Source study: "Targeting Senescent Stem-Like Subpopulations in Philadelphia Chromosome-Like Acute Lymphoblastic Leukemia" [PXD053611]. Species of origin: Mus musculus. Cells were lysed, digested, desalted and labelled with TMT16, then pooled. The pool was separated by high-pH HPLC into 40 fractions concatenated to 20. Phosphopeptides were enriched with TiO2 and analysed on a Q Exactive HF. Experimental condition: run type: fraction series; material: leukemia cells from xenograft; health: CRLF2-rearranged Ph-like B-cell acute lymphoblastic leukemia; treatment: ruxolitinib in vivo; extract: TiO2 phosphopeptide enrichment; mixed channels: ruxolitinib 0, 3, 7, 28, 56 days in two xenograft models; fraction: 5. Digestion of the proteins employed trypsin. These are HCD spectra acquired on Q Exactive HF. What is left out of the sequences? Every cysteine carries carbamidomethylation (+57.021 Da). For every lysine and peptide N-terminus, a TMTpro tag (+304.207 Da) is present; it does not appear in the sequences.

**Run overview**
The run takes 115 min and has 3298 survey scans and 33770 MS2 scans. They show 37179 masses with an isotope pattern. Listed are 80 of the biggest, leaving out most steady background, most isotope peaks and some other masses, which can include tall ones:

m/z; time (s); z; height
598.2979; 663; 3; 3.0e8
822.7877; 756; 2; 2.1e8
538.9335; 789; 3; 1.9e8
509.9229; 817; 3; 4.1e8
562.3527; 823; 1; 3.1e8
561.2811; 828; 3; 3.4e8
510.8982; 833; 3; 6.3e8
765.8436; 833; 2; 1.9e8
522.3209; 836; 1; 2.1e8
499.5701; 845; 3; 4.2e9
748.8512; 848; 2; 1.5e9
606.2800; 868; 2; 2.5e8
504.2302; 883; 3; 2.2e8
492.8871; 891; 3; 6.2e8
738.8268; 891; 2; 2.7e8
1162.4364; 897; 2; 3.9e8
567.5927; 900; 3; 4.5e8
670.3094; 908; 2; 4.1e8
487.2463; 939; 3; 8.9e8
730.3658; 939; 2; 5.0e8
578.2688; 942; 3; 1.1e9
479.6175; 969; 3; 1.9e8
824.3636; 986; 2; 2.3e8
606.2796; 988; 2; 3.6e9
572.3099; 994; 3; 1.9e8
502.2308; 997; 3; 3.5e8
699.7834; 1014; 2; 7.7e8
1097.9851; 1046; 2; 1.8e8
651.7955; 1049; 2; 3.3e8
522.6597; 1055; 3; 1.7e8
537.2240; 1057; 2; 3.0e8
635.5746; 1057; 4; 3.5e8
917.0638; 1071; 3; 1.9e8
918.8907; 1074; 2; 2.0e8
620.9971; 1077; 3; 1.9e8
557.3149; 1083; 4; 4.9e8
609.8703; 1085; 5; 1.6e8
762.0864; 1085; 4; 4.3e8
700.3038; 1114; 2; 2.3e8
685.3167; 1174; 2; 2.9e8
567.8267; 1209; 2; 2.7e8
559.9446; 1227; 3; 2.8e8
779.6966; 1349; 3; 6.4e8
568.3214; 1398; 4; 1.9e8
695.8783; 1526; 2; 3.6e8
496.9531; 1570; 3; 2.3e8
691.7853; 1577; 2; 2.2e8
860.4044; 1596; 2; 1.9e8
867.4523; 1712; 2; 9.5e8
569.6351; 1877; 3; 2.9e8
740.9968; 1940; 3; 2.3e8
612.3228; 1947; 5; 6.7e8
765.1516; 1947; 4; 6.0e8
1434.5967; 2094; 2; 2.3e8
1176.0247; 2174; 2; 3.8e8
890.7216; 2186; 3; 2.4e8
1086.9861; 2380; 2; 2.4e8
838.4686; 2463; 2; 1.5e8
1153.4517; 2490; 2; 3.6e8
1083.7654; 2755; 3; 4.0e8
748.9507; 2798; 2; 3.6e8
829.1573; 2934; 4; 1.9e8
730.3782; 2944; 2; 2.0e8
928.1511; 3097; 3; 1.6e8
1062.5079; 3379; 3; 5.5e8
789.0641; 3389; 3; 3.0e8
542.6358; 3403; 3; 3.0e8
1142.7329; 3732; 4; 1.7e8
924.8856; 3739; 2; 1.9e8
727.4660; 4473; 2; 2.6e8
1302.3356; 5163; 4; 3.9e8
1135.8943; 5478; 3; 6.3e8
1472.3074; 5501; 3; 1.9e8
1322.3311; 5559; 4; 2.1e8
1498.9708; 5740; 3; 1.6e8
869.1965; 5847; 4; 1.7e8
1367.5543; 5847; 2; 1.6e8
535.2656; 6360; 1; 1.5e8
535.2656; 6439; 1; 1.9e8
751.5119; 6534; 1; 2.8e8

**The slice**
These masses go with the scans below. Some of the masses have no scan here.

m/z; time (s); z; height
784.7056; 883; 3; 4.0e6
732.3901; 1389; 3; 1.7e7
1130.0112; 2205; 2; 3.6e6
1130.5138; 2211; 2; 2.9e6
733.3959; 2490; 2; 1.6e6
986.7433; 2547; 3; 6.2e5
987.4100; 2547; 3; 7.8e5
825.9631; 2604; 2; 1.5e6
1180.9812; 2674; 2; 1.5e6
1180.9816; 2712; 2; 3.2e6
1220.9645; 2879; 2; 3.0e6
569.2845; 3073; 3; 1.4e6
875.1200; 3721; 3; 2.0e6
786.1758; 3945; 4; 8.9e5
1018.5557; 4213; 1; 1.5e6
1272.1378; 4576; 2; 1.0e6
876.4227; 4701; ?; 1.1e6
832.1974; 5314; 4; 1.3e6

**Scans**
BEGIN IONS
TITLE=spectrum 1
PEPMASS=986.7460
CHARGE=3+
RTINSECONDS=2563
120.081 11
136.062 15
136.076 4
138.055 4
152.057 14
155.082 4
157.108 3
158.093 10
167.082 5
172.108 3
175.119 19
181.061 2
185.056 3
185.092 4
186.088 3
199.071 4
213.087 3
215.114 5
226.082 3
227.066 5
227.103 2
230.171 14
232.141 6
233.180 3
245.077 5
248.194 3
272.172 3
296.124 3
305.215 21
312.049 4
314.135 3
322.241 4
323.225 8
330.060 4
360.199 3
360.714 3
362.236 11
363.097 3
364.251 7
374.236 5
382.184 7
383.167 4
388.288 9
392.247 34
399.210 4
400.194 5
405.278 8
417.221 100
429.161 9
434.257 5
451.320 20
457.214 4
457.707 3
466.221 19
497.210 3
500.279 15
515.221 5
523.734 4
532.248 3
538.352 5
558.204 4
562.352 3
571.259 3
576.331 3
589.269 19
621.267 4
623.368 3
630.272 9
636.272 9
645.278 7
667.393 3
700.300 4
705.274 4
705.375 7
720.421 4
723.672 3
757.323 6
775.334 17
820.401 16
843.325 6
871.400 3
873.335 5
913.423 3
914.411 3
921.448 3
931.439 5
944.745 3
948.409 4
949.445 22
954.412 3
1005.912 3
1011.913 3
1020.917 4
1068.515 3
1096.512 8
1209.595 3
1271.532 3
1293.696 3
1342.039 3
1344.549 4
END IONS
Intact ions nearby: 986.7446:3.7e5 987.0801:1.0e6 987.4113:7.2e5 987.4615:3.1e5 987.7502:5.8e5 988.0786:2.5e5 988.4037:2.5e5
Best candidate: SPSEDEFLSCDS[Phospho]SSDRGEGDGQGR (35%) or SPSEDEFLSCDSS[Phospho]SDRGEGDGQGR (30%) or SPSEDEFLSCDSSS[Phospho]DRGEGDGQGR (20%)
The peaks do not settle the modification site.
Assigned peaks (top candidate):
m/z 120.081: imm F
m/z 157.108: y_1-H2O
m/z 158.093: y_1-NH3
m/z 167.082: int. PS-H2O
m/z 175.119: y_1
m/z 185.092: int. PS
m/z 186.088: int. GQ
m/z 215.114: y_2-NH3
m/z 227.066: int. ED-H2O
m/z 232.141: y_2
m/z 245.077: int. ED
m/z 296.124: int. PSE-H2O
m/z 305.215: tag ion
m/z 314.135: int. PSE
m/z 360.199: y_3
m/z 363.097: int. SCD
m/z 364.251: a_1
m/z 392.247: b_1
m/z 399.210: y_4-H2O
m/z 400.194: y_4-NH3
m/z 417.221: y_4
m/z 429.161: int. PSED
m/z 457.214: y_9-H2O++
m/z 457.707: y_9-NH3++
m/z 466.221: y_9++
m/z 515.221: y_5-NH3
m/z 523.734: y_10++
m/z 532.248: y_5
m/z 558.204: int. PSEDE
m/z 571.259: y_6-H2O
m/z 576.331: b_3
m/z 589.269: y_6
m/z 645.278: y_13-H3PO4++
m/z 700.300: y_7-H2O
m/z 705.274: int. PSEDEF
m/z 705.375: b_4
m/z 757.323: y_8-H2O
m/z 775.334: y_8
m/z 820.401: b_5
m/z 913.423: y_9-H2O
m/z 914.411: y_9-NH3
m/z 921.448: a_6
m/z 931.439: y_9
m/z 949.445: b_6
m/z 1020.917: y_19-H3PO4++
m/z 1068.515: a_7
m/z 1096.512: b_7
m/z 1209.595: b_8

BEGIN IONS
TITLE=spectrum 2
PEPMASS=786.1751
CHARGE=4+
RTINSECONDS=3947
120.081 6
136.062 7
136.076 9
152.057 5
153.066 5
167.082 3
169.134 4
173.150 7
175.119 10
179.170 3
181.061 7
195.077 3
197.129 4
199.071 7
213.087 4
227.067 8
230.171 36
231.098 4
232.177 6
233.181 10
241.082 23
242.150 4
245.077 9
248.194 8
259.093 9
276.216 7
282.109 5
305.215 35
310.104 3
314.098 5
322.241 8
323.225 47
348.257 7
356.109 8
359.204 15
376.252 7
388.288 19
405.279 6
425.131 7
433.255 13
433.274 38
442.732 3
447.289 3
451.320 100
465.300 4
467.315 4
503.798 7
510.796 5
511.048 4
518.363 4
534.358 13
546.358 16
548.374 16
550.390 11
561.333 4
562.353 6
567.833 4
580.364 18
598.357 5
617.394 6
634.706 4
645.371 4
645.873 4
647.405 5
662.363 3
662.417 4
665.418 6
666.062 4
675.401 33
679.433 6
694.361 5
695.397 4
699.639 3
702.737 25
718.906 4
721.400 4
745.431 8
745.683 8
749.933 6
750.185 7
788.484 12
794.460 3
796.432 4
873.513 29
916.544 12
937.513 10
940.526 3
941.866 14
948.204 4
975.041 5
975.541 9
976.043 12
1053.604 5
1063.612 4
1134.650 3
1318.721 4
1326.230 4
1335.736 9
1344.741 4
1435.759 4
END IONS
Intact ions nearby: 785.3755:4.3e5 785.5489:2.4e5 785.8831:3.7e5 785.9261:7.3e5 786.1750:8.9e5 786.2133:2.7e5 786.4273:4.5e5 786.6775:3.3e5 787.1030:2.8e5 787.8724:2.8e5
Best candidate: QIEIQFAQGDRKT[Phospho]PNQM[Oxidation]K picked at isotope +1 (98%)
Assigned peaks:
m/z 120.081: imm F
m/z 305.215: tag ion
m/z 405.279: a_1
m/z 433.274: b_1
m/z 451.320: y_1
m/z 518.363: a_2
m/z 534.358: y_2-CH4SO
m/z 546.358: b_2
m/z 598.357: y_2
m/z 647.405: a_3
m/z 662.417: y_3-CH4SO
m/z 675.401: b_3
m/z 788.484: b_4
m/z 873.513: y_5-CH4SO
m/z 916.544: b_5
m/z 937.513: y_5
m/z 1053.604: b_13-H3PO4++
m/z 1063.612: b_6
m/z 1134.650: b_7

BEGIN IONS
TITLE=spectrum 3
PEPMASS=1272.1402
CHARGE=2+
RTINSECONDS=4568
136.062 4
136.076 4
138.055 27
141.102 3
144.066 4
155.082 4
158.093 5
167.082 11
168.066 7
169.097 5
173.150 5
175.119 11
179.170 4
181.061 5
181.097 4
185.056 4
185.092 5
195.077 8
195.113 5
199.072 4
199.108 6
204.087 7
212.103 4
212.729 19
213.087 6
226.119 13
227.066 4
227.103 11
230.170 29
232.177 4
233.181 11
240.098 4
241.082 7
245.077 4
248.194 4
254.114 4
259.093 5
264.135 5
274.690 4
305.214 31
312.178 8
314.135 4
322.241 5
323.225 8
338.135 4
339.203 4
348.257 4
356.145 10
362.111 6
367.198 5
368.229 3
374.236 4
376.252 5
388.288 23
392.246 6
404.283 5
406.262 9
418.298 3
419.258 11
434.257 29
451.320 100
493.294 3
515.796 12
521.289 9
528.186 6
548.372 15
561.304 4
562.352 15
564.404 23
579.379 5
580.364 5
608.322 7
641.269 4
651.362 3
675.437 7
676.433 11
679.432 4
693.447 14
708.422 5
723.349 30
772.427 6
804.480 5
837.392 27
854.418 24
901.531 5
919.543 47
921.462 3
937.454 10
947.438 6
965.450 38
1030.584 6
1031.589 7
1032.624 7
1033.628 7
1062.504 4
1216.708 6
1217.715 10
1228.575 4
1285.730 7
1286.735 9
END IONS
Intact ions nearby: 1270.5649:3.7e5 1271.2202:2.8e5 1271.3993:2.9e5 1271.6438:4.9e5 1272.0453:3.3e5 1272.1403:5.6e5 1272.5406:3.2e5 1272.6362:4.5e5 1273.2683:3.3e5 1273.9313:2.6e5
Best candidate: ESSDNQPPS[Phospho]PSLPEELK picked at isotope +1 (98%)
Assigned peaks:
m/z 167.082: int. PS-H2O
m/z 185.092: int. PS
m/z 195.113: int. PP
m/z 199.108: int. PE-CO
m/z 226.119: int. QP
m/z 227.103: int. PE
m/z 241.082: int. EE-H2O
m/z 259.093: int. EE
m/z 305.214: tag ion
m/z 338.135: int. PEE-H2O
m/z 356.145: int. PEE
m/z 362.111: int. PPS[Phospho]
m/z 406.262: a_1
m/z 434.257: b_1
m/z 451.320: y_1
m/z 493.294: a_2
m/z 521.289: b_2
m/z 564.404: y_2
m/z 608.322: b_3
m/z 675.437: y_3-H2O
m/z 693.447: y_3
m/z 723.349: b_4
m/z 804.480: y_4-H2O
m/z 837.392: b_5
m/z 901.531: y_5-H2O
m/z 919.543: y_5
m/z 937.454: a_6
m/z 947.438: b_6-H2O
m/z 965.450: b_6
m/z 1032.624: y_6
m/z 1033.628: y_6 isotope
m/z 1062.504: b_7
m/z 1216.708: y_8
m/z 1217.715: y_8 isotope
m/z 1228.575: b_9-H3PO4
m/z 1285.730: y_9-H3PO4
m/z 1286.735: y_9-H3PO4 isotope

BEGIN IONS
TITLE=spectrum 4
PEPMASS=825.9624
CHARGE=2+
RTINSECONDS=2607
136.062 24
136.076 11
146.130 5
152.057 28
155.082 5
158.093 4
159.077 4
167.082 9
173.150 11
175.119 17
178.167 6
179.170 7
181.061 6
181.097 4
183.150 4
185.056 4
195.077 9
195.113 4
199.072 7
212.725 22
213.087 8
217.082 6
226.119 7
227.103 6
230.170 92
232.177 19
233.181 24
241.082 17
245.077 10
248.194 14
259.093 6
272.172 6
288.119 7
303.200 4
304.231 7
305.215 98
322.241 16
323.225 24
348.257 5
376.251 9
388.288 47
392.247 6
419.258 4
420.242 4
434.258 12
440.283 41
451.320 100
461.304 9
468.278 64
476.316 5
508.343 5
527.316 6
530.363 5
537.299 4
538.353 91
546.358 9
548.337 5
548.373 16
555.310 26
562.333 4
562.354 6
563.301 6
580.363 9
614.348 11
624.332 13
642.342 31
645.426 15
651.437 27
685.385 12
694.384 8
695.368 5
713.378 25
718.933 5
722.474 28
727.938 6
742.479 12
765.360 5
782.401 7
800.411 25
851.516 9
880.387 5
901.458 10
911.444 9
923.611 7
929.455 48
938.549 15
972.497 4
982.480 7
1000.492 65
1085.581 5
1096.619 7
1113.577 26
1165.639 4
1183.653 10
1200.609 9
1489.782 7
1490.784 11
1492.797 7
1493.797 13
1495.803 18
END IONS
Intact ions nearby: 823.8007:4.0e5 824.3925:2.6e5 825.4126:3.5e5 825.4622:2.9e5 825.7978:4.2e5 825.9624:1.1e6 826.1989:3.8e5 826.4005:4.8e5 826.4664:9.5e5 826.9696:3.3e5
Best candidate: YSSASEAISK (99%)
Assigned peaks:
m/z 136.076: imm Y
m/z 159.077: int. SA
m/z 199.072: int. SE-H2O
m/z 217.082: int. SE
m/z 288.119: int. ASE
m/z 305.215: tag ion
m/z 440.283: a_1
m/z 451.320: y_1
m/z 468.278: b_1
m/z 527.316: a_2
m/z 537.299: b_2-H2O
m/z 538.353: y_2
m/z 555.310: b_2
m/z 614.348: a_3
m/z 624.332: b_3-H2O
m/z 642.342: b_3
m/z 651.437: y_3
m/z 685.385: a_4
m/z 695.368: b_4-H2O
m/z 713.378: b_4
m/z 722.474: y_4
m/z 782.401: b_5-H2O
m/z 800.411: b_5
m/z 851.516: y_5
m/z 901.458: a_6
m/z 911.444: b_6-H2O
m/z 929.455: b_6
m/z 938.549: y_6
m/z 972.497: a_7
m/z 982.480: b_7-H2O
m/z 1000.492: b_7
m/z 1085.581: a_8
m/z 1096.619: y_8
m/z 1113.577: b_8
m/z 1165.639: y_9-H2O
m/z 1183.653: y_9
m/z 1200.609: b_9

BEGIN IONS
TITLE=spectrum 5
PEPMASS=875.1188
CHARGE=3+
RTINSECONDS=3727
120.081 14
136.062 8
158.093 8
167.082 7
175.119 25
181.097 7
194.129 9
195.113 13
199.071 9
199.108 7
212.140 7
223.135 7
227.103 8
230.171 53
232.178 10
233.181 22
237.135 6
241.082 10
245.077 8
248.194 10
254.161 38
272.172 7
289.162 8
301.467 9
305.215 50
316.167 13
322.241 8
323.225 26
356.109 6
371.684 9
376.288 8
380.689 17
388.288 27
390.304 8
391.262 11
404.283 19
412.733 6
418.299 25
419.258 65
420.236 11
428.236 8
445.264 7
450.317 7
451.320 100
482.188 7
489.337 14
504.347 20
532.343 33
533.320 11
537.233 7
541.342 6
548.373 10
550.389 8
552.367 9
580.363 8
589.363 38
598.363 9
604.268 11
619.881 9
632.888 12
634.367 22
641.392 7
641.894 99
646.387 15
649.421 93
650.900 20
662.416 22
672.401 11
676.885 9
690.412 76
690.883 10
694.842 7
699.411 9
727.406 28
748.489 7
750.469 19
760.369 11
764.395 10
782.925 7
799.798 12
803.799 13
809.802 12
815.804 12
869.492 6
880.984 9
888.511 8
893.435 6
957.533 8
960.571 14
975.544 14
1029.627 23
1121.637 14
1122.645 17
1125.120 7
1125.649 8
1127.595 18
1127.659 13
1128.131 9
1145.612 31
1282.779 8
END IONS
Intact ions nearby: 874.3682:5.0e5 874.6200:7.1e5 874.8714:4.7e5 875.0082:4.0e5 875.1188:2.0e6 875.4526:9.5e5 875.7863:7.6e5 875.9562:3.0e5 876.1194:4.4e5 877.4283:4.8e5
Best candidate: NLGTPTSST[Phospho]PRPS[Phospho]ITPTK (80%) or NLGTPTSST[Phospho]PRPSIT[Phospho]PTK (15%)
The peaks do not settle the modification site.
Assigned peaks (top candidate):
m/z 181.097: int. TP-H2O
m/z 199.108: int. TP
m/z 254.161: int. PR
m/z 305.215: tag ion
m/z 391.262: a_1
m/z 419.258: b_1
m/z 451.320: y_1
m/z 504.347: a_2
m/z 532.343: b_2
m/z 552.367: y_2
m/z 589.363: b_3
m/z 641.894: y_9-H3PO4++
m/z 649.421: y_3
m/z 662.416: a_4
m/z 672.401: b_4-H2O
m/z 690.412: b_4
m/z 690.883: y_9++
m/z 750.469: y_4
m/z 888.511: b_6
m/z 957.533: b_7-H2O
m/z 975.544: b_7
m/z 1029.627: y_7-H3PO4
m/z 1127.595: y_7
m/z 1145.612: b_9-H3PO4
m/z 1282.779: y_9-H3PO4

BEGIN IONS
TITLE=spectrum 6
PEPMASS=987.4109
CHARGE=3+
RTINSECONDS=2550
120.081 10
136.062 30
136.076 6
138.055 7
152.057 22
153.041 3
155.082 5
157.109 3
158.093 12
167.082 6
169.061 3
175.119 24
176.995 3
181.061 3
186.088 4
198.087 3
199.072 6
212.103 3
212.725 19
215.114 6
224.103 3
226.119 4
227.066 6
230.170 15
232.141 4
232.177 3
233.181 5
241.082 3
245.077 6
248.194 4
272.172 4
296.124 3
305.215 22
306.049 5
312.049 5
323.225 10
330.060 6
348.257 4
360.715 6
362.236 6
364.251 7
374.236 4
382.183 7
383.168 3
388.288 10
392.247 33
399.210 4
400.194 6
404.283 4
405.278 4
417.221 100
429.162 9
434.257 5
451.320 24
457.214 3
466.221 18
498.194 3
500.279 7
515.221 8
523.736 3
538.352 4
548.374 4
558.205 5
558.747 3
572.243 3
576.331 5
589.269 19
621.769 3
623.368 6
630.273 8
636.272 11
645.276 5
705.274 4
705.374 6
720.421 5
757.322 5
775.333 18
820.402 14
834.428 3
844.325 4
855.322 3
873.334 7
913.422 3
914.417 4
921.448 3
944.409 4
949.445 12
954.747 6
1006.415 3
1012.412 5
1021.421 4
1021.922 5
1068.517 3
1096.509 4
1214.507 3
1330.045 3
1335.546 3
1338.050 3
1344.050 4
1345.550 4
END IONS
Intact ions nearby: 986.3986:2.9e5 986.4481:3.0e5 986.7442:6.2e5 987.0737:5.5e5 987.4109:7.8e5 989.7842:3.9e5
Best candidate: SPSEDEFLSCDS[Phospho]SSDRGEGDGQGR picked at isotope +2 (35%) or SPSEDEFLSCDSS[Phospho]SDRGEGDGQGR picked at isotope +2 (35%) or SPSEDEFLSCDSSS[Phospho]DRGEGDGQGR picked at isotope +2 (25%)
The peaks do not settle the modification site.
Assigned peaks (top candidate):
m/z 120.081: imm F
m/z 157.109: y_1-H2O
m/z 158.093: y_1-NH3
m/z 175.119: y_1
m/z 186.088: int. GQ
m/z 215.114: y_2-NH3
m/z 227.066: int. ED-H2O
m/z 232.141: y_2
m/z 245.077: int. ED
m/z 305.215: tag ion
m/z 364.251: a_1
m/z 392.247: b_1
m/z 399.210: y_4-H2O
m/z 400.194: y_4-NH3
m/z 417.221: y_4
m/z 429.162: int. PSED
m/z 457.214: y_9-H2O++
m/z 466.221: y_9++
m/z 515.221: y_5-NH3
m/z 523.736: y_10++
m/z 558.205: int. PSEDE
m/z 572.243: y_6-NH3
m/z 576.331: b_3
m/z 589.269: y_6
m/z 645.276: y_13-H3PO4++
m/z 705.274: int. PSEDEF
m/z 705.374: b_4
m/z 757.322: y_8-H2O
m/z 775.333: y_8
m/z 820.402: b_5
m/z 913.422: y_9-H2O
m/z 914.417: y_9-H2O isotope
m/z 921.448: a_6
m/z 949.445: b_6
m/z 1068.517: a_7
m/z 1096.509: b_7

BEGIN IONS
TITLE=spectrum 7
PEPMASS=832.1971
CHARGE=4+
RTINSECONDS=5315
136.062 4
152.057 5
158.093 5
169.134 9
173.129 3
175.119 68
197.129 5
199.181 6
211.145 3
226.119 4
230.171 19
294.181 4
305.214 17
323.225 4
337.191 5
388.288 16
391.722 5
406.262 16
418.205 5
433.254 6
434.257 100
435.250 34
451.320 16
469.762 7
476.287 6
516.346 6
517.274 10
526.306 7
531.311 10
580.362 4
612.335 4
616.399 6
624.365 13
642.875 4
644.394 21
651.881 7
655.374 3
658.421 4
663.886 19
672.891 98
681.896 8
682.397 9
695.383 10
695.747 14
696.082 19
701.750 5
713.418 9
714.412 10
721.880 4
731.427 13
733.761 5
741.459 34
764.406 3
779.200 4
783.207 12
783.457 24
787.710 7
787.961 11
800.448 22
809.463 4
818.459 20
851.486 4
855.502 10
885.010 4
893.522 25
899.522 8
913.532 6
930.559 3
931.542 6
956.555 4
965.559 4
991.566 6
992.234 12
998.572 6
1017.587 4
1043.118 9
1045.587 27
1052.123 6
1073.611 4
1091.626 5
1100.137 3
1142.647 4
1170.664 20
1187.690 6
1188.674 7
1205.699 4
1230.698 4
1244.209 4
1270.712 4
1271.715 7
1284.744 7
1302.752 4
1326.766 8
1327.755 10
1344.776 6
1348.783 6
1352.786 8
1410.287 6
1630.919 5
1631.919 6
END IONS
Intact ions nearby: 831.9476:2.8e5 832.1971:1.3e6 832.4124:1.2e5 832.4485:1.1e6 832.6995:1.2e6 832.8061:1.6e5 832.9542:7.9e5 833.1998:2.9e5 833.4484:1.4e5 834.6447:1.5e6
Best candidate: EPLSSINPQKT[Phospho]PPVLS[Phospho]PVRVQDR (99%)
Assigned peaks:
m/z 158.093: y_1-NH3
m/z 169.134: int. PV-CO
m/z 175.119: y_1
m/z 197.129: int. PV
m/z 211.145: int. PL
m/z 226.119: int. PQ
m/z 294.181: int. PPV
m/z 305.214: tag ion
m/z 337.191: y_5++
m/z 406.262: a_1
m/z 418.205: y_3
m/z 434.257: b_1
m/z 435.250: y_7++
m/z 469.762: y_8-H3PO4++
m/z 517.274: y_4
m/z 526.306: y_9-H3PO4++
m/z 531.311: b_2
m/z 612.335: int. PLSSIN
m/z 616.399: a_3
m/z 624.365: y_11-H3PO4++
m/z 644.394: b_3
m/z 658.421: int. PQK
m/z 672.891: y_12-H3PO4++
m/z 695.383: int. PVRVQD
m/z 713.418: b_4-H2O
m/z 721.880: y_12++
m/z 731.427: b_4
m/z 800.448: b_5-H2O
m/z 818.459: b_5
m/z 851.486: y_7-H2O
m/z 893.522: b_11-H3PO4++
m/z 913.532: b_6-H2O
m/z 931.542: b_6
m/z 1017.587: a_7
m/z 1045.587: b_7
m/z 1142.647: b_8
m/z 1344.776: y_12-H3PO4

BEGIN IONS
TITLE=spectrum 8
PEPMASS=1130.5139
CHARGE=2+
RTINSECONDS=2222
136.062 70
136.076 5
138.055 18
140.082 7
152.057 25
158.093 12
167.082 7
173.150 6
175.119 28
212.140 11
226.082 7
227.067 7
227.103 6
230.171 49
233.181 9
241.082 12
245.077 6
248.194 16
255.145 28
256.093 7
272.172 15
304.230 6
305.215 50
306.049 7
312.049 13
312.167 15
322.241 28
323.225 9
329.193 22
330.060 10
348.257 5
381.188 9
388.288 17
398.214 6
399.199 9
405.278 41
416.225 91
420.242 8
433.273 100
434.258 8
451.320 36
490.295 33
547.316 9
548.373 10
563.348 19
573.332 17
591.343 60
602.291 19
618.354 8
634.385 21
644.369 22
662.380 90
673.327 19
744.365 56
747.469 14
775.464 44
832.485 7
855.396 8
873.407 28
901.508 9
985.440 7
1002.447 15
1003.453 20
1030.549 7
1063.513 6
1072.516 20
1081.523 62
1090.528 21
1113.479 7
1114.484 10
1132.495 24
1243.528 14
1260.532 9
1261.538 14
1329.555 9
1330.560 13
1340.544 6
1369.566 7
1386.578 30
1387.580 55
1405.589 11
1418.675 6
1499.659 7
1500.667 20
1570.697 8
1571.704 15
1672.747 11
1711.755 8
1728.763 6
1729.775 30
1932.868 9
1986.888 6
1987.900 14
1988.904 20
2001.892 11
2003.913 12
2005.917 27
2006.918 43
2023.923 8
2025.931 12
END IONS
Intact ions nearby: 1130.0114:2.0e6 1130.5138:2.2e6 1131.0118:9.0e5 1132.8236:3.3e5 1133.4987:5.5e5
Best candidate: QGTAIGS[Phospho]EEEEAAGESGPR picked at isotope +1 (99%)
Assigned peaks:
m/z 158.093: y_1-NH3
m/z 175.119: y_1
m/z 255.145: y_2-NH3
m/z 272.172: y_2
m/z 305.215: tag ion
m/z 312.167: y_3-NH3
m/z 329.193: y_3
m/z 398.214: y_4-H2O
m/z 399.199: y_4-NH3
m/z 405.278: a_1
m/z 416.225: y_4
m/z 433.273: b_1
m/z 490.295: b_2
m/z 563.348: a_3
m/z 573.332: b_3-H2O
m/z 591.343: b_3
m/z 602.291: y_6
m/z 634.385: a_4
m/z 644.369: b_4-H2O
m/z 662.380: b_4
m/z 673.327: y_7
m/z 744.365: y_8
m/z 747.469: a_5
m/z 775.464: b_5
m/z 832.485: b_6
m/z 855.396: y_9-H2O
m/z 873.407: y_9
m/z 901.508: b_7-H3PO4
m/z 1002.447: y_10
m/z 1003.453: y_10 isotope
m/z 1030.549: b_8-H3PO4
m/z 1113.479: y_11-H2O
m/z 1114.484: y_11-H2O isotope
m/z 1260.532: y_12
m/z 1261.538: y_12 isotope
m/z 1329.555: y_13-H3PO4
m/z 1330.560: y_13-H3PO4 isotope
m/z 1386.578: y_14-H3PO4
m/z 1387.580: y_14-H3PO4 isotope
m/z 1499.659: y_15-H3PO4
m/z 1500.667: y_15-H3PO4 isotope
m/z 1570.697: y_16-H3PO4
m/z 1571.704: y_16-H3PO4 isotope
m/z 1728.763: y_18-H3PO4
m/z 1729.775: y_18-H3PO4 isotope

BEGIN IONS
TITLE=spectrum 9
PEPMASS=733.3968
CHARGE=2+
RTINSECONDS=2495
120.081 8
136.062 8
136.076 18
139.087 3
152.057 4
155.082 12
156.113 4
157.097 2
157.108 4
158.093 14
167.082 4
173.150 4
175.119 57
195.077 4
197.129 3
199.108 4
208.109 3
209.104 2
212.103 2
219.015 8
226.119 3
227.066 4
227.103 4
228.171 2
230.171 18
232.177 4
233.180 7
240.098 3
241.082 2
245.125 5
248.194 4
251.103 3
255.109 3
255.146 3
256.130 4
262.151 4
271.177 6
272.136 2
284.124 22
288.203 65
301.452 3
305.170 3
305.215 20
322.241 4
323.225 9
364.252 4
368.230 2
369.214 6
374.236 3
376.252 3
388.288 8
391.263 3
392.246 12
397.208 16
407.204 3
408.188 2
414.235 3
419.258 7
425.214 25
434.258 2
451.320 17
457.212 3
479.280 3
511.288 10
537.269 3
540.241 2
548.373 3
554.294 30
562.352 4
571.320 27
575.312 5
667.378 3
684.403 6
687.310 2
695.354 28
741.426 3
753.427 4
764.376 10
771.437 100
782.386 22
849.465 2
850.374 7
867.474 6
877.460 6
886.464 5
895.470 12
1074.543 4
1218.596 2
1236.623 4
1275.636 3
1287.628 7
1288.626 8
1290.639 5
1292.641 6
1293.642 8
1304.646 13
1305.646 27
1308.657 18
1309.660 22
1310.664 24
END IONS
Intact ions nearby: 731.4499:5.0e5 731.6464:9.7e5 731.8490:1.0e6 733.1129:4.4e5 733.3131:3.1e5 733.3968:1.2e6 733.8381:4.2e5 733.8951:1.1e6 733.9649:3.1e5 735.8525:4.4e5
Best candidate: SSTDSLPGELR (75%)
Assigned peaks:
m/z 155.082: int. PG
m/z 157.108: y_1-H2O
m/z 158.093: y_1-NH3
m/z 175.119: y_1
m/z 271.177: y_2-NH3
m/z 284.124: int. PGE
m/z 288.203: y_2
m/z 305.215: tag ion
m/z 364.252: a_1
m/z 392.246: b_1
m/z 397.208: int. LPGE
m/z 479.280: b_2
m/z 554.294: y_5-NH3
m/z 571.320: y_5
m/z 667.378: y_6-NH3
m/z 684.403: y_6
m/z 695.354: b_4
m/z 753.427: y_7-H2O
m/z 764.376: b_5-H2O
m/z 771.437: y_7
m/z 782.386: b_5
m/z 867.474: a_6
m/z 877.460: b_6-H2O
m/z 886.464: y_8
m/z 895.470: b_6
m/z 1074.543: y_10

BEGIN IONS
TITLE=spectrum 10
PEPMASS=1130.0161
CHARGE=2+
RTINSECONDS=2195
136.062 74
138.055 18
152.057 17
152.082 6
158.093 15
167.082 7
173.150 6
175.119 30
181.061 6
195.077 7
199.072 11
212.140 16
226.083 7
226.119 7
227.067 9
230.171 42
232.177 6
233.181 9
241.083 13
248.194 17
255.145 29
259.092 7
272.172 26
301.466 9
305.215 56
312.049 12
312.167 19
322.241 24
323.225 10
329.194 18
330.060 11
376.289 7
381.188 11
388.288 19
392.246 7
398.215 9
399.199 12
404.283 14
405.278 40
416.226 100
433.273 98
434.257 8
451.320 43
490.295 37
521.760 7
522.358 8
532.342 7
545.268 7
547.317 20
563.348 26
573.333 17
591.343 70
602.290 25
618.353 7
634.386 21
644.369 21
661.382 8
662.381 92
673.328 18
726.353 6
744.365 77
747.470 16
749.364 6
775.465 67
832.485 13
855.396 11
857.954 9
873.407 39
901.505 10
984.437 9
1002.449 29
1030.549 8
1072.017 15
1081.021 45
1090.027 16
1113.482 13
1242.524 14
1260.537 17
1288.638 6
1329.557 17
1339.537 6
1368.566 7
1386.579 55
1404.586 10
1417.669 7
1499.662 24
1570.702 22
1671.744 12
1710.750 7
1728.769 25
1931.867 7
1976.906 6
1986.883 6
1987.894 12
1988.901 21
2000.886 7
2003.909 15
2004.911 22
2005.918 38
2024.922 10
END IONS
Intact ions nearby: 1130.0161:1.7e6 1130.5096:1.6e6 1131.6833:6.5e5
Best candidate: QGTAIGS[Phospho]EEEEAAGESGPR (99%)
Assigned peaks:
m/z 158.093: y_1-NH3
m/z 175.119: y_1
m/z 241.083: int. EE-H2O
m/z 255.145: y_2-NH3
m/z 259.092: int. EE
m/z 272.172: y_2
m/z 305.215: tag ion
m/z 312.167: y_3-NH3
m/z 329.194: y_3
m/z 398.215: y_4-H2O
m/z 399.199: y_4-NH3
m/z 405.278: a_1
m/z 416.226: y_4
m/z 433.273: b_1
m/z 490.295: b_2
m/z 545.268: y_5
m/z 563.348: a_3
m/z 573.333: b_3-H2O
m/z 591.343: b_3
m/z 602.290: y_6
m/z 634.386: a_4
m/z 644.369: b_4-H2O
m/z 662.381: b_4
m/z 673.328: y_7
m/z 726.353: y_8-H2O
m/z 744.365: y_8
m/z 747.470: a_5
m/z 775.465: b_5
m/z 832.485: b_6
m/z 855.396: y_9-H2O
m/z 873.407: y_9
m/z 901.505: b_7-H3PO4
m/z 984.437: y_10-H2O
m/z 1002.449: y_10
m/z 1030.549: b_8-H3PO4
m/z 1081.021: parent-H3PO4++
m/z 1113.482: y_11-H2O
m/z 1242.524: y_12-H2O
m/z 1260.537: y_12
m/z 1288.638: b_10-H3PO4
m/z 1329.557: y_13-H3PO4
m/z 1386.579: y_14-H3PO4
m/z 1417.669: b_11-H3PO4
m/z 1499.662: y_15-H3PO4
m/z 1570.702: y_16-H3PO4
m/z 1671.744: y_17-H3PO4
m/z 1728.769: y_18-H3PO4

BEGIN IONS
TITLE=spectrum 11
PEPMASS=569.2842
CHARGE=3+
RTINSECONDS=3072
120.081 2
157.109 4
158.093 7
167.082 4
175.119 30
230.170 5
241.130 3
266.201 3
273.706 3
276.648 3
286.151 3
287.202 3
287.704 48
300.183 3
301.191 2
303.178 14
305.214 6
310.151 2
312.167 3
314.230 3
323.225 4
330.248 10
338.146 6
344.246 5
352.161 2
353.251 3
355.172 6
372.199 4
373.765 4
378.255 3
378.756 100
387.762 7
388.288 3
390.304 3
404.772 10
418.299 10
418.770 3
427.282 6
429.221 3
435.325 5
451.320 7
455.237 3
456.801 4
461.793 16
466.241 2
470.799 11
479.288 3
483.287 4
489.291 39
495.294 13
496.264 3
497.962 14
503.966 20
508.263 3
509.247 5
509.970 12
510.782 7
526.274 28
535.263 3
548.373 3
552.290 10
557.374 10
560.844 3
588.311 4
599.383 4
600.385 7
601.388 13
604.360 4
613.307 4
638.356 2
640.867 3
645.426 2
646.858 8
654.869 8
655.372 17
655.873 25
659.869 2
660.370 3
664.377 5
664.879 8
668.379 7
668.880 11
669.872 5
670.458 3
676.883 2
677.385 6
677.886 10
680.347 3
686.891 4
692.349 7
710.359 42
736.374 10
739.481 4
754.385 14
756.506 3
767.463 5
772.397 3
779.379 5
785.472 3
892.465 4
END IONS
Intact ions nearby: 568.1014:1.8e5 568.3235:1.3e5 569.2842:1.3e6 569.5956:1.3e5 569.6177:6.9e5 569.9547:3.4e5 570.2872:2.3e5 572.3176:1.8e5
Best candidate: LRLS[Phospho]PS[Phospho]PTSQR (65%) or LRLS[Phospho]PSPTS[Phospho]QR (30%)
The peaks do not settle the modification site.
Assigned peaks (top candidate):
m/z 157.109: y_1-H2O
m/z 158.093: y_1-NH3
m/z 175.119: y_1
m/z 286.151: y_2-NH3
m/z 287.704: b_2++
m/z 303.178: y_2
m/z 305.214: tag ion
m/z 344.246: b_3++
m/z 372.199: y_3-H2O
m/z 378.756: b_4-H3PO4++
m/z 390.304: a_1
m/z 418.299: b_1
m/z 427.282: b_5-H3PO4++
m/z 510.782: b_6-H3PO4++
m/z 557.374: b_2-NH3
m/z 588.311: y_5
m/z 670.458: b_3-NH3
m/z 754.385: y_7-H3PO4
m/z 756.506: b_4-H3PO4

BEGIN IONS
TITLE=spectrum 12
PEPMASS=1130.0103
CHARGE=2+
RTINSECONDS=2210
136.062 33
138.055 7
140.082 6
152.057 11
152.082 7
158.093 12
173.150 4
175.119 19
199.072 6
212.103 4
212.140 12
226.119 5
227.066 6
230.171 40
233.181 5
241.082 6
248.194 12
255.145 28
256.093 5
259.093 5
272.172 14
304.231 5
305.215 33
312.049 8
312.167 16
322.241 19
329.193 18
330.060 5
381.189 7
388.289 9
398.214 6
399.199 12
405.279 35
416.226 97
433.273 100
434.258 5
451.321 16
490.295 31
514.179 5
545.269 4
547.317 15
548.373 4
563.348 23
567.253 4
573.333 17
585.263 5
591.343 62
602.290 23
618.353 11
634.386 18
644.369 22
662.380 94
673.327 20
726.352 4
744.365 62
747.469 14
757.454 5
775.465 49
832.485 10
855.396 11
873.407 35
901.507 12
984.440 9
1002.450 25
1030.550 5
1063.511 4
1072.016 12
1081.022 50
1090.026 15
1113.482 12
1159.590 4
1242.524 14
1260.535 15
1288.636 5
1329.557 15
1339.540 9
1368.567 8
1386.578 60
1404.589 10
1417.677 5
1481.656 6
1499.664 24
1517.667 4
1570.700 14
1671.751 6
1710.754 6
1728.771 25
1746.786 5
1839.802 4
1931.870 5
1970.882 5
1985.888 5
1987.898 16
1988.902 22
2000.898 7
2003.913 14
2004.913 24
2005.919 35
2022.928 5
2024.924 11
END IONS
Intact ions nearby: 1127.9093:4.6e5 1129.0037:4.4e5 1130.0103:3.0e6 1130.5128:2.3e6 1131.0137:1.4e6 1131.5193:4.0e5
The same precursor as scan 10 and at about the same time. Shared peaks include that scan's y_4, y_5, y_6, y_7, y_8, y_9, y_10 and y_12.
Best candidate: QGTAIGS[Phospho]EEEEAAGESGPR (99%)
Assigned peaks:
m/z 158.093: y_1-NH3
m/z 175.119: y_1
m/z 241.082: int. EE-H2O
m/z 255.145: y_2-NH3
m/z 259.093: int. EE
m/z 272.172: y_2
m/z 305.215: tag ion
m/z 312.167: y_3-NH3
m/z 329.193: y_3
m/z 398.214: y_4-H2O
m/z 399.199: y_4-NH3
m/z 405.279: a_1
m/z 416.226: y_4
m/z 433.273: b_1
m/z 490.295: b_2
m/z 545.269: y_5
m/z 563.348: a_3
m/z 573.333: b_3-H2O
m/z 585.263: y_6-NH3
m/z 591.343: b_3
m/z 602.290: y_6
m/z 634.386: a_4
m/z 644.369: b_4-H2O
m/z 662.380: b_4
m/z 673.327: y_7
m/z 726.352: y_8-H2O
m/z 744.365: y_8
m/z 747.469: a_5
m/z 757.454: b_5-H2O
m/z 775.465: b_5
m/z 832.485: b_6
m/z 855.396: y_9-H2O
m/z 873.407: y_9
m/z 901.507: b_7-H3PO4
m/z 984.440: y_10-H2O
m/z 1002.450: y_10
m/z 1030.550: b_8-H3PO4
m/z 1081.022: parent-H3PO4++
m/z 1113.482: y_11-H2O
m/z 1159.590: b_9-H3PO4
m/z 1242.524: y_12-H2O
m/z 1260.535: y_12
m/z 1288.636: b_10-H3PO4
m/z 1329.557: y_13-H3PO4
m/z 1386.578: y_14-H3PO4
m/z 1417.677: b_11-H3PO4
m/z 1499.664: y_15-H3PO4
m/z 1570.700: y_16-H3PO4
m/z 1671.751: y_17-H3PO4
m/z 1728.771: y_18-H3PO4

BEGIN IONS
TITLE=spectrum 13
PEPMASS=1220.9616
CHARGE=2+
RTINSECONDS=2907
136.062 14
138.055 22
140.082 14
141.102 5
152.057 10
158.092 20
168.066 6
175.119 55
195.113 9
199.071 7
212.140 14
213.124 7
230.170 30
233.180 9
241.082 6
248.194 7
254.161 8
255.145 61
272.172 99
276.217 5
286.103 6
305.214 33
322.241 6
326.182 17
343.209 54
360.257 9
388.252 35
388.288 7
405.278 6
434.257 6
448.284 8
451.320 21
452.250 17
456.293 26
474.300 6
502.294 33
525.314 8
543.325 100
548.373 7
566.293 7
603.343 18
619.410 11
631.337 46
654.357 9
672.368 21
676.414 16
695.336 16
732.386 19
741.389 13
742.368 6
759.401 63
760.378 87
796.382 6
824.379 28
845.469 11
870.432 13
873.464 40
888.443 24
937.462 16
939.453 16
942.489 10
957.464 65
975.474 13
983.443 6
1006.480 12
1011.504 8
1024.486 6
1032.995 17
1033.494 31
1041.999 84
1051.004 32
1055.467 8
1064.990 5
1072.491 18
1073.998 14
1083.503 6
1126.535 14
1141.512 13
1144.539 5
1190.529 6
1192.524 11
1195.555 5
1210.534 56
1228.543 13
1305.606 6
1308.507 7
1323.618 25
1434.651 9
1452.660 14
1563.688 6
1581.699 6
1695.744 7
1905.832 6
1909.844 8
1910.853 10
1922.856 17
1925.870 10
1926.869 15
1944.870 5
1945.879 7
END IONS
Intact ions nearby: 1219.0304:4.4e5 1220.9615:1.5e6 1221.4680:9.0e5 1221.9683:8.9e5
Best candidate: M[Oxidation]NEEIS[Phospho]S[Phospho]DS[Phospho]ESESLAPR (90%) or M[Oxidation]NEEIS[Phospho]S[Phospho]DSES[Phospho]ESLAPR (5%)
The peaks do not settle the modification site.
Assigned peaks (top candidate):
m/z 158.092: y_1-NH3
m/z 175.119: y_1
m/z 254.161: y_2-H2O
m/z 255.145: y_2-NH3
m/z 272.172: y_2
m/z 305.214: tag ion
m/z 326.182: y_3-NH3
m/z 343.209: y_3
m/z 452.250: b_1
m/z 456.293: y_4
m/z 502.294: b_2-CH4SO
m/z 525.314: y_5-H2O
m/z 543.325: y_5
m/z 566.293: b_2
m/z 631.337: b_3-CH4SO
m/z 654.357: y_6-H2O
m/z 672.368: y_6
m/z 695.336: b_3
m/z 741.389: y_7-H2O
m/z 742.368: y_7-NH3
m/z 759.401: y_7
m/z 760.378: b_4-CH4SO
m/z 796.382: a_4
m/z 824.379: b_4
m/z 870.432: y_8-H2O
m/z 873.464: b_5-CH4SO
m/z 888.443: y_8
m/z 937.462: b_5
m/z 957.464: y_9-H3PO4
m/z 1006.480: b_6-H3PO4
m/z 1072.491: y_10-H3PO4

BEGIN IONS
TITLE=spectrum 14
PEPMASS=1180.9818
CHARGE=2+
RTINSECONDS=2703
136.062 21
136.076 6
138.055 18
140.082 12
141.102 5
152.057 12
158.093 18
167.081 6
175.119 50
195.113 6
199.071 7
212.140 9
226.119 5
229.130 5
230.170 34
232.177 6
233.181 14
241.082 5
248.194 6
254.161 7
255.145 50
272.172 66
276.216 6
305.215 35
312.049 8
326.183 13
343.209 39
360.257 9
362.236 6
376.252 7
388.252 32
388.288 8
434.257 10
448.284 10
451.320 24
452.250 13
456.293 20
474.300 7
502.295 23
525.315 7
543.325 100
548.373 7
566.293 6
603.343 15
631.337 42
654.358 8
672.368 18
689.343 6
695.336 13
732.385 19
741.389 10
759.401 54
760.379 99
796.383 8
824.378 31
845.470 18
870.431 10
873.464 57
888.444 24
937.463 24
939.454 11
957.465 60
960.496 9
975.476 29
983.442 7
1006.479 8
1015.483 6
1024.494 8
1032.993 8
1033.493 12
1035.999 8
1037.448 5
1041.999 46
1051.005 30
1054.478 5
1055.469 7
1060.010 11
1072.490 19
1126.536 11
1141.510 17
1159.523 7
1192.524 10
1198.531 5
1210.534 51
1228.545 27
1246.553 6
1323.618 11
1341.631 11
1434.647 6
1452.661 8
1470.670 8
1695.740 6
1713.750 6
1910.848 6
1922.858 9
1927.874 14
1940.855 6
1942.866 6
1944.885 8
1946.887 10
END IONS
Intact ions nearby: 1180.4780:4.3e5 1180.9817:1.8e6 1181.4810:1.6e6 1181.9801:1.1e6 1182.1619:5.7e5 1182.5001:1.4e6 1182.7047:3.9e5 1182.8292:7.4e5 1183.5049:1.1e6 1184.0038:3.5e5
Best candidate: M[Oxidation]NEEIS[Phospho]SDS[Phospho]ESESLAPR (50%) or M[Oxidation]NEEISS[Phospho]DS[Phospho]ESESLAPR (35%) or M[Oxidation]NEEIS[Phospho]S[Phospho]DSESESLAPR (10%)
The peaks do not settle the modification site.
Assigned peaks (top candidate):
m/z 158.093: y_1-NH3
m/z 175.119: y_1
m/z 254.161: y_2-H2O
m/z 255.145: y_2-NH3
m/z 272.172: y_2
m/z 305.215: tag ion
m/z 326.183: y_3-NH3
m/z 343.209: y_3
m/z 452.250: b_1
m/z 456.293: y_4
m/z 502.295: b_2-CH4SO
m/z 525.315: y_5-H2O
m/z 543.325: y_5
m/z 566.293: b_2
m/z 631.337: b_3-CH4SO
m/z 654.358: y_6-H2O
m/z 672.368: y_6
m/z 695.336: b_3
m/z 741.389: y_7-H2O
m/z 759.401: y_7
m/z 760.379: b_4-CH4SO
m/z 796.383: a_4
m/z 824.378: b_4
m/z 870.431: y_8-H2O
m/z 873.464: b_5-CH4SO
m/z 888.444: y_8
m/z 937.463: b_5
m/z 957.465: y_9-H3PO4
m/z 1006.479: b_6-H3PO4
m/z 1072.490: y_10-H3PO4
m/z 1159.523: y_11-H3PO4

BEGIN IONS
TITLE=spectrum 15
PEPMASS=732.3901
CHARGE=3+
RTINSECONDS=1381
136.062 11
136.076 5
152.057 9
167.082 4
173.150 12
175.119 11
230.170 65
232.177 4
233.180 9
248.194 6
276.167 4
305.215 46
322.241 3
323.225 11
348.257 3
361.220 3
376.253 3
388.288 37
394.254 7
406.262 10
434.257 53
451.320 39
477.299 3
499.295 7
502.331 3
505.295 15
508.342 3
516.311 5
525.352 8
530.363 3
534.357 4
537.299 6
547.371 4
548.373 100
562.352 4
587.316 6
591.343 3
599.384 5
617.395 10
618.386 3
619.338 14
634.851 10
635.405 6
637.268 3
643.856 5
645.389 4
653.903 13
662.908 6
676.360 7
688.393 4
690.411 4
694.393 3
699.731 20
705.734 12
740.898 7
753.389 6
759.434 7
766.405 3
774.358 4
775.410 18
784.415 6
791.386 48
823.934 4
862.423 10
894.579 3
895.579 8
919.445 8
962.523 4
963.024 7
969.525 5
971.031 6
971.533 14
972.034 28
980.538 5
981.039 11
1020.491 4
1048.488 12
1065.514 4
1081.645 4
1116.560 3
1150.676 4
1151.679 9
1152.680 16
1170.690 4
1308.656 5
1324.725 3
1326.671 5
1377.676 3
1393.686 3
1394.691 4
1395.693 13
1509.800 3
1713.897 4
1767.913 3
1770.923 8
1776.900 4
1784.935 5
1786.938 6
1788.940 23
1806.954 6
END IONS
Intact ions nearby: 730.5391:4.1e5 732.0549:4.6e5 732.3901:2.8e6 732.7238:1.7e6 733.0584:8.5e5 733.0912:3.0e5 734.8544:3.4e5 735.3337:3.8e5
Best candidate: EANGDAGEKS[Phospho]PK (99%)
Assigned peaks:
m/z 305.215: tag ion
m/z 406.262: a_1
m/z 434.257: b_1
m/z 451.320: y_1
m/z 477.299: a_2
m/z 505.295: b_2
m/z 525.352: y_4-H3PO4++
m/z 530.363: y_2-H2O
m/z 548.373: y_2
m/z 591.343: a_3
m/z 617.395: y_3-H3PO4
m/z 618.386: y_6-H3PO4++
m/z 619.338: b_3
m/z 653.903: y_7-H3PO4++
m/z 676.360: b_4
m/z 690.411: int. AGEK
m/z 699.731: parent-H3PO4+++
m/z 740.898: b_9++
m/z 774.358: b_5-NH3
m/z 775.410: b_10-H3PO4++
m/z 791.386: b_5
m/z 823.934: b_11-H3PO4++
m/z 862.423: b_6
m/z 919.445: b_7
m/z 1020.491: a_8
m/z 1048.488: b_8

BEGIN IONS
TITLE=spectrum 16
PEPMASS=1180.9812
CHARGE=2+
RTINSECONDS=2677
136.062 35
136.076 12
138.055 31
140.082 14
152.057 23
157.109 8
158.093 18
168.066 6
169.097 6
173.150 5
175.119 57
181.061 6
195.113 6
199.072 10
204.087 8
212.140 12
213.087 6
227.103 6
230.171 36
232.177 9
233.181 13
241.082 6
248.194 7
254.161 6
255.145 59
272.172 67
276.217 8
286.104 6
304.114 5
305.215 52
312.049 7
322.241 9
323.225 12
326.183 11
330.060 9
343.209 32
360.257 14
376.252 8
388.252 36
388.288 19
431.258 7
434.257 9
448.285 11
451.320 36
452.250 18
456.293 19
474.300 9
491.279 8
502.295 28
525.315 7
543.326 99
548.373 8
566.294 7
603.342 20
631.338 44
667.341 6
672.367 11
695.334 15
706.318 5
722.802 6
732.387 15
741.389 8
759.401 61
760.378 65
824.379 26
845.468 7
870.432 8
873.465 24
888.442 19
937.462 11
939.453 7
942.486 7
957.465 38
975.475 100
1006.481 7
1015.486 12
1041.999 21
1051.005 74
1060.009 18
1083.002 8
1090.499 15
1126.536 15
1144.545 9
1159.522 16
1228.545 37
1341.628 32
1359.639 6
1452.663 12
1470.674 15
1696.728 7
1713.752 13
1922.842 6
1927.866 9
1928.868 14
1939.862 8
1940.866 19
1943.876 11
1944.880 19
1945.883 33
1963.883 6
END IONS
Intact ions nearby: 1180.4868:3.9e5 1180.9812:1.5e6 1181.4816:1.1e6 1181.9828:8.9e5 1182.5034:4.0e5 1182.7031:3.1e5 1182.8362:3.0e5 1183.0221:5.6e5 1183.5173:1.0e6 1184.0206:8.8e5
Relative to scan 13, the neutral mass is about 79.96 Da lighter. Shared peaks include that scan's y_1, y_2, y_3, y_4, y_5, y_6, y_7 and y_8.
Best candidate: M[Oxidation]NEEIS[Phospho]S[Phospho]DSESESLAPR (90%) or M[Oxidation]NEEIS[Phospho]SDS[Phospho]ESESLAPR (5%)
The peaks do not settle the modification site.
Assigned peaks (top candidate):
m/z 157.109: y_1-H2O
m/z 158.093: y_1-NH3
m/z 175.119: y_1
m/z 254.161: y_2-H2O
m/z 255.145: y_2-NH3
m/z 272.172: y_2
m/z 286.104: int. SES-H2O
m/z 304.114: int. SES
m/z 305.215: tag ion
m/z 326.183: y_3-NH3
m/z 343.209: y_3
m/z 452.250: b_1
m/z 456.293: y_4
m/z 502.295: b_2-CH4SO
m/z 525.315: y_5-H2O
m/z 543.326: y_5
m/z 566.294: b_2
m/z 631.338: b_3-CH4SO
m/z 667.341: a_3
m/z 672.367: y_6
m/z 695.334: b_3
m/z 741.389: y_7-H2O
m/z 759.401: y_7
m/z 760.378: b_4-CH4SO
m/z 824.379: b_4
m/z 870.432: y_8-H2O
m/z 873.465: b_5-CH4SO
m/z 888.442: y_8
m/z 937.462: b_5
m/z 957.465: y_9-H2O
m/z 975.475: y_9
m/z 1006.481: b_6-H3PO4
m/z 1090.499: y_10
m/z 1159.522: y_11-H3PO4

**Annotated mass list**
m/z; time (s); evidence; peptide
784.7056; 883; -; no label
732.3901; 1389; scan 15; EANGDAGEKS[Phospho]PK
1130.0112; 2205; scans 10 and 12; QGTAIGS[Phospho]EEEEAAGESGPR
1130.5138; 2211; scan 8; QGTAIGS[Phospho]EEEEAAGESGPR picked at isotope +1
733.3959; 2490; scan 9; SSTDSLPGELR (uncertain)
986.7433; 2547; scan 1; SPSEDEFLSCDS[Phospho]SSDRGEGDGQGR (site uncertain)
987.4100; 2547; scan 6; SPSEDEFLSCDS[Phospho]SSDRGEGDGQGR picked at isotope +2 (site uncertain)
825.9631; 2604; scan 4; YSSASEAISK
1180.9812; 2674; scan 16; M[Oxidation]NEEIS[Phospho]S[Phospho]DSESESLAPR (site uncertain)
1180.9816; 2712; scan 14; M[Oxidation]NEEIS[Phospho]SDS[Phospho]ESESLAPR (site uncertain)
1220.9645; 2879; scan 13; M[Oxidation]NEEIS[Phospho]S[Phospho]DS[Phospho]ESESLAPR (site uncertain)
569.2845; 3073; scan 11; LRLS[Phospho]PS[Phospho]PTSQR (site uncertain)
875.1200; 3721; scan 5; NLGTPTSST[Phospho]PRPS[Phospho]ITPTK (site uncertain)
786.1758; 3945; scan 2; QIEIQFAQGDRKT[Phospho]PNQM[Oxidation]K picked at isotope +1
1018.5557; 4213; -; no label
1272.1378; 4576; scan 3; ESSDNQPPS[Phospho]PSLPEELK picked at isotope +1
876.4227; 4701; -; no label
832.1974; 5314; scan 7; EPLSSINPQKT[Phospho]PPVLS[Phospho]PVRVQDR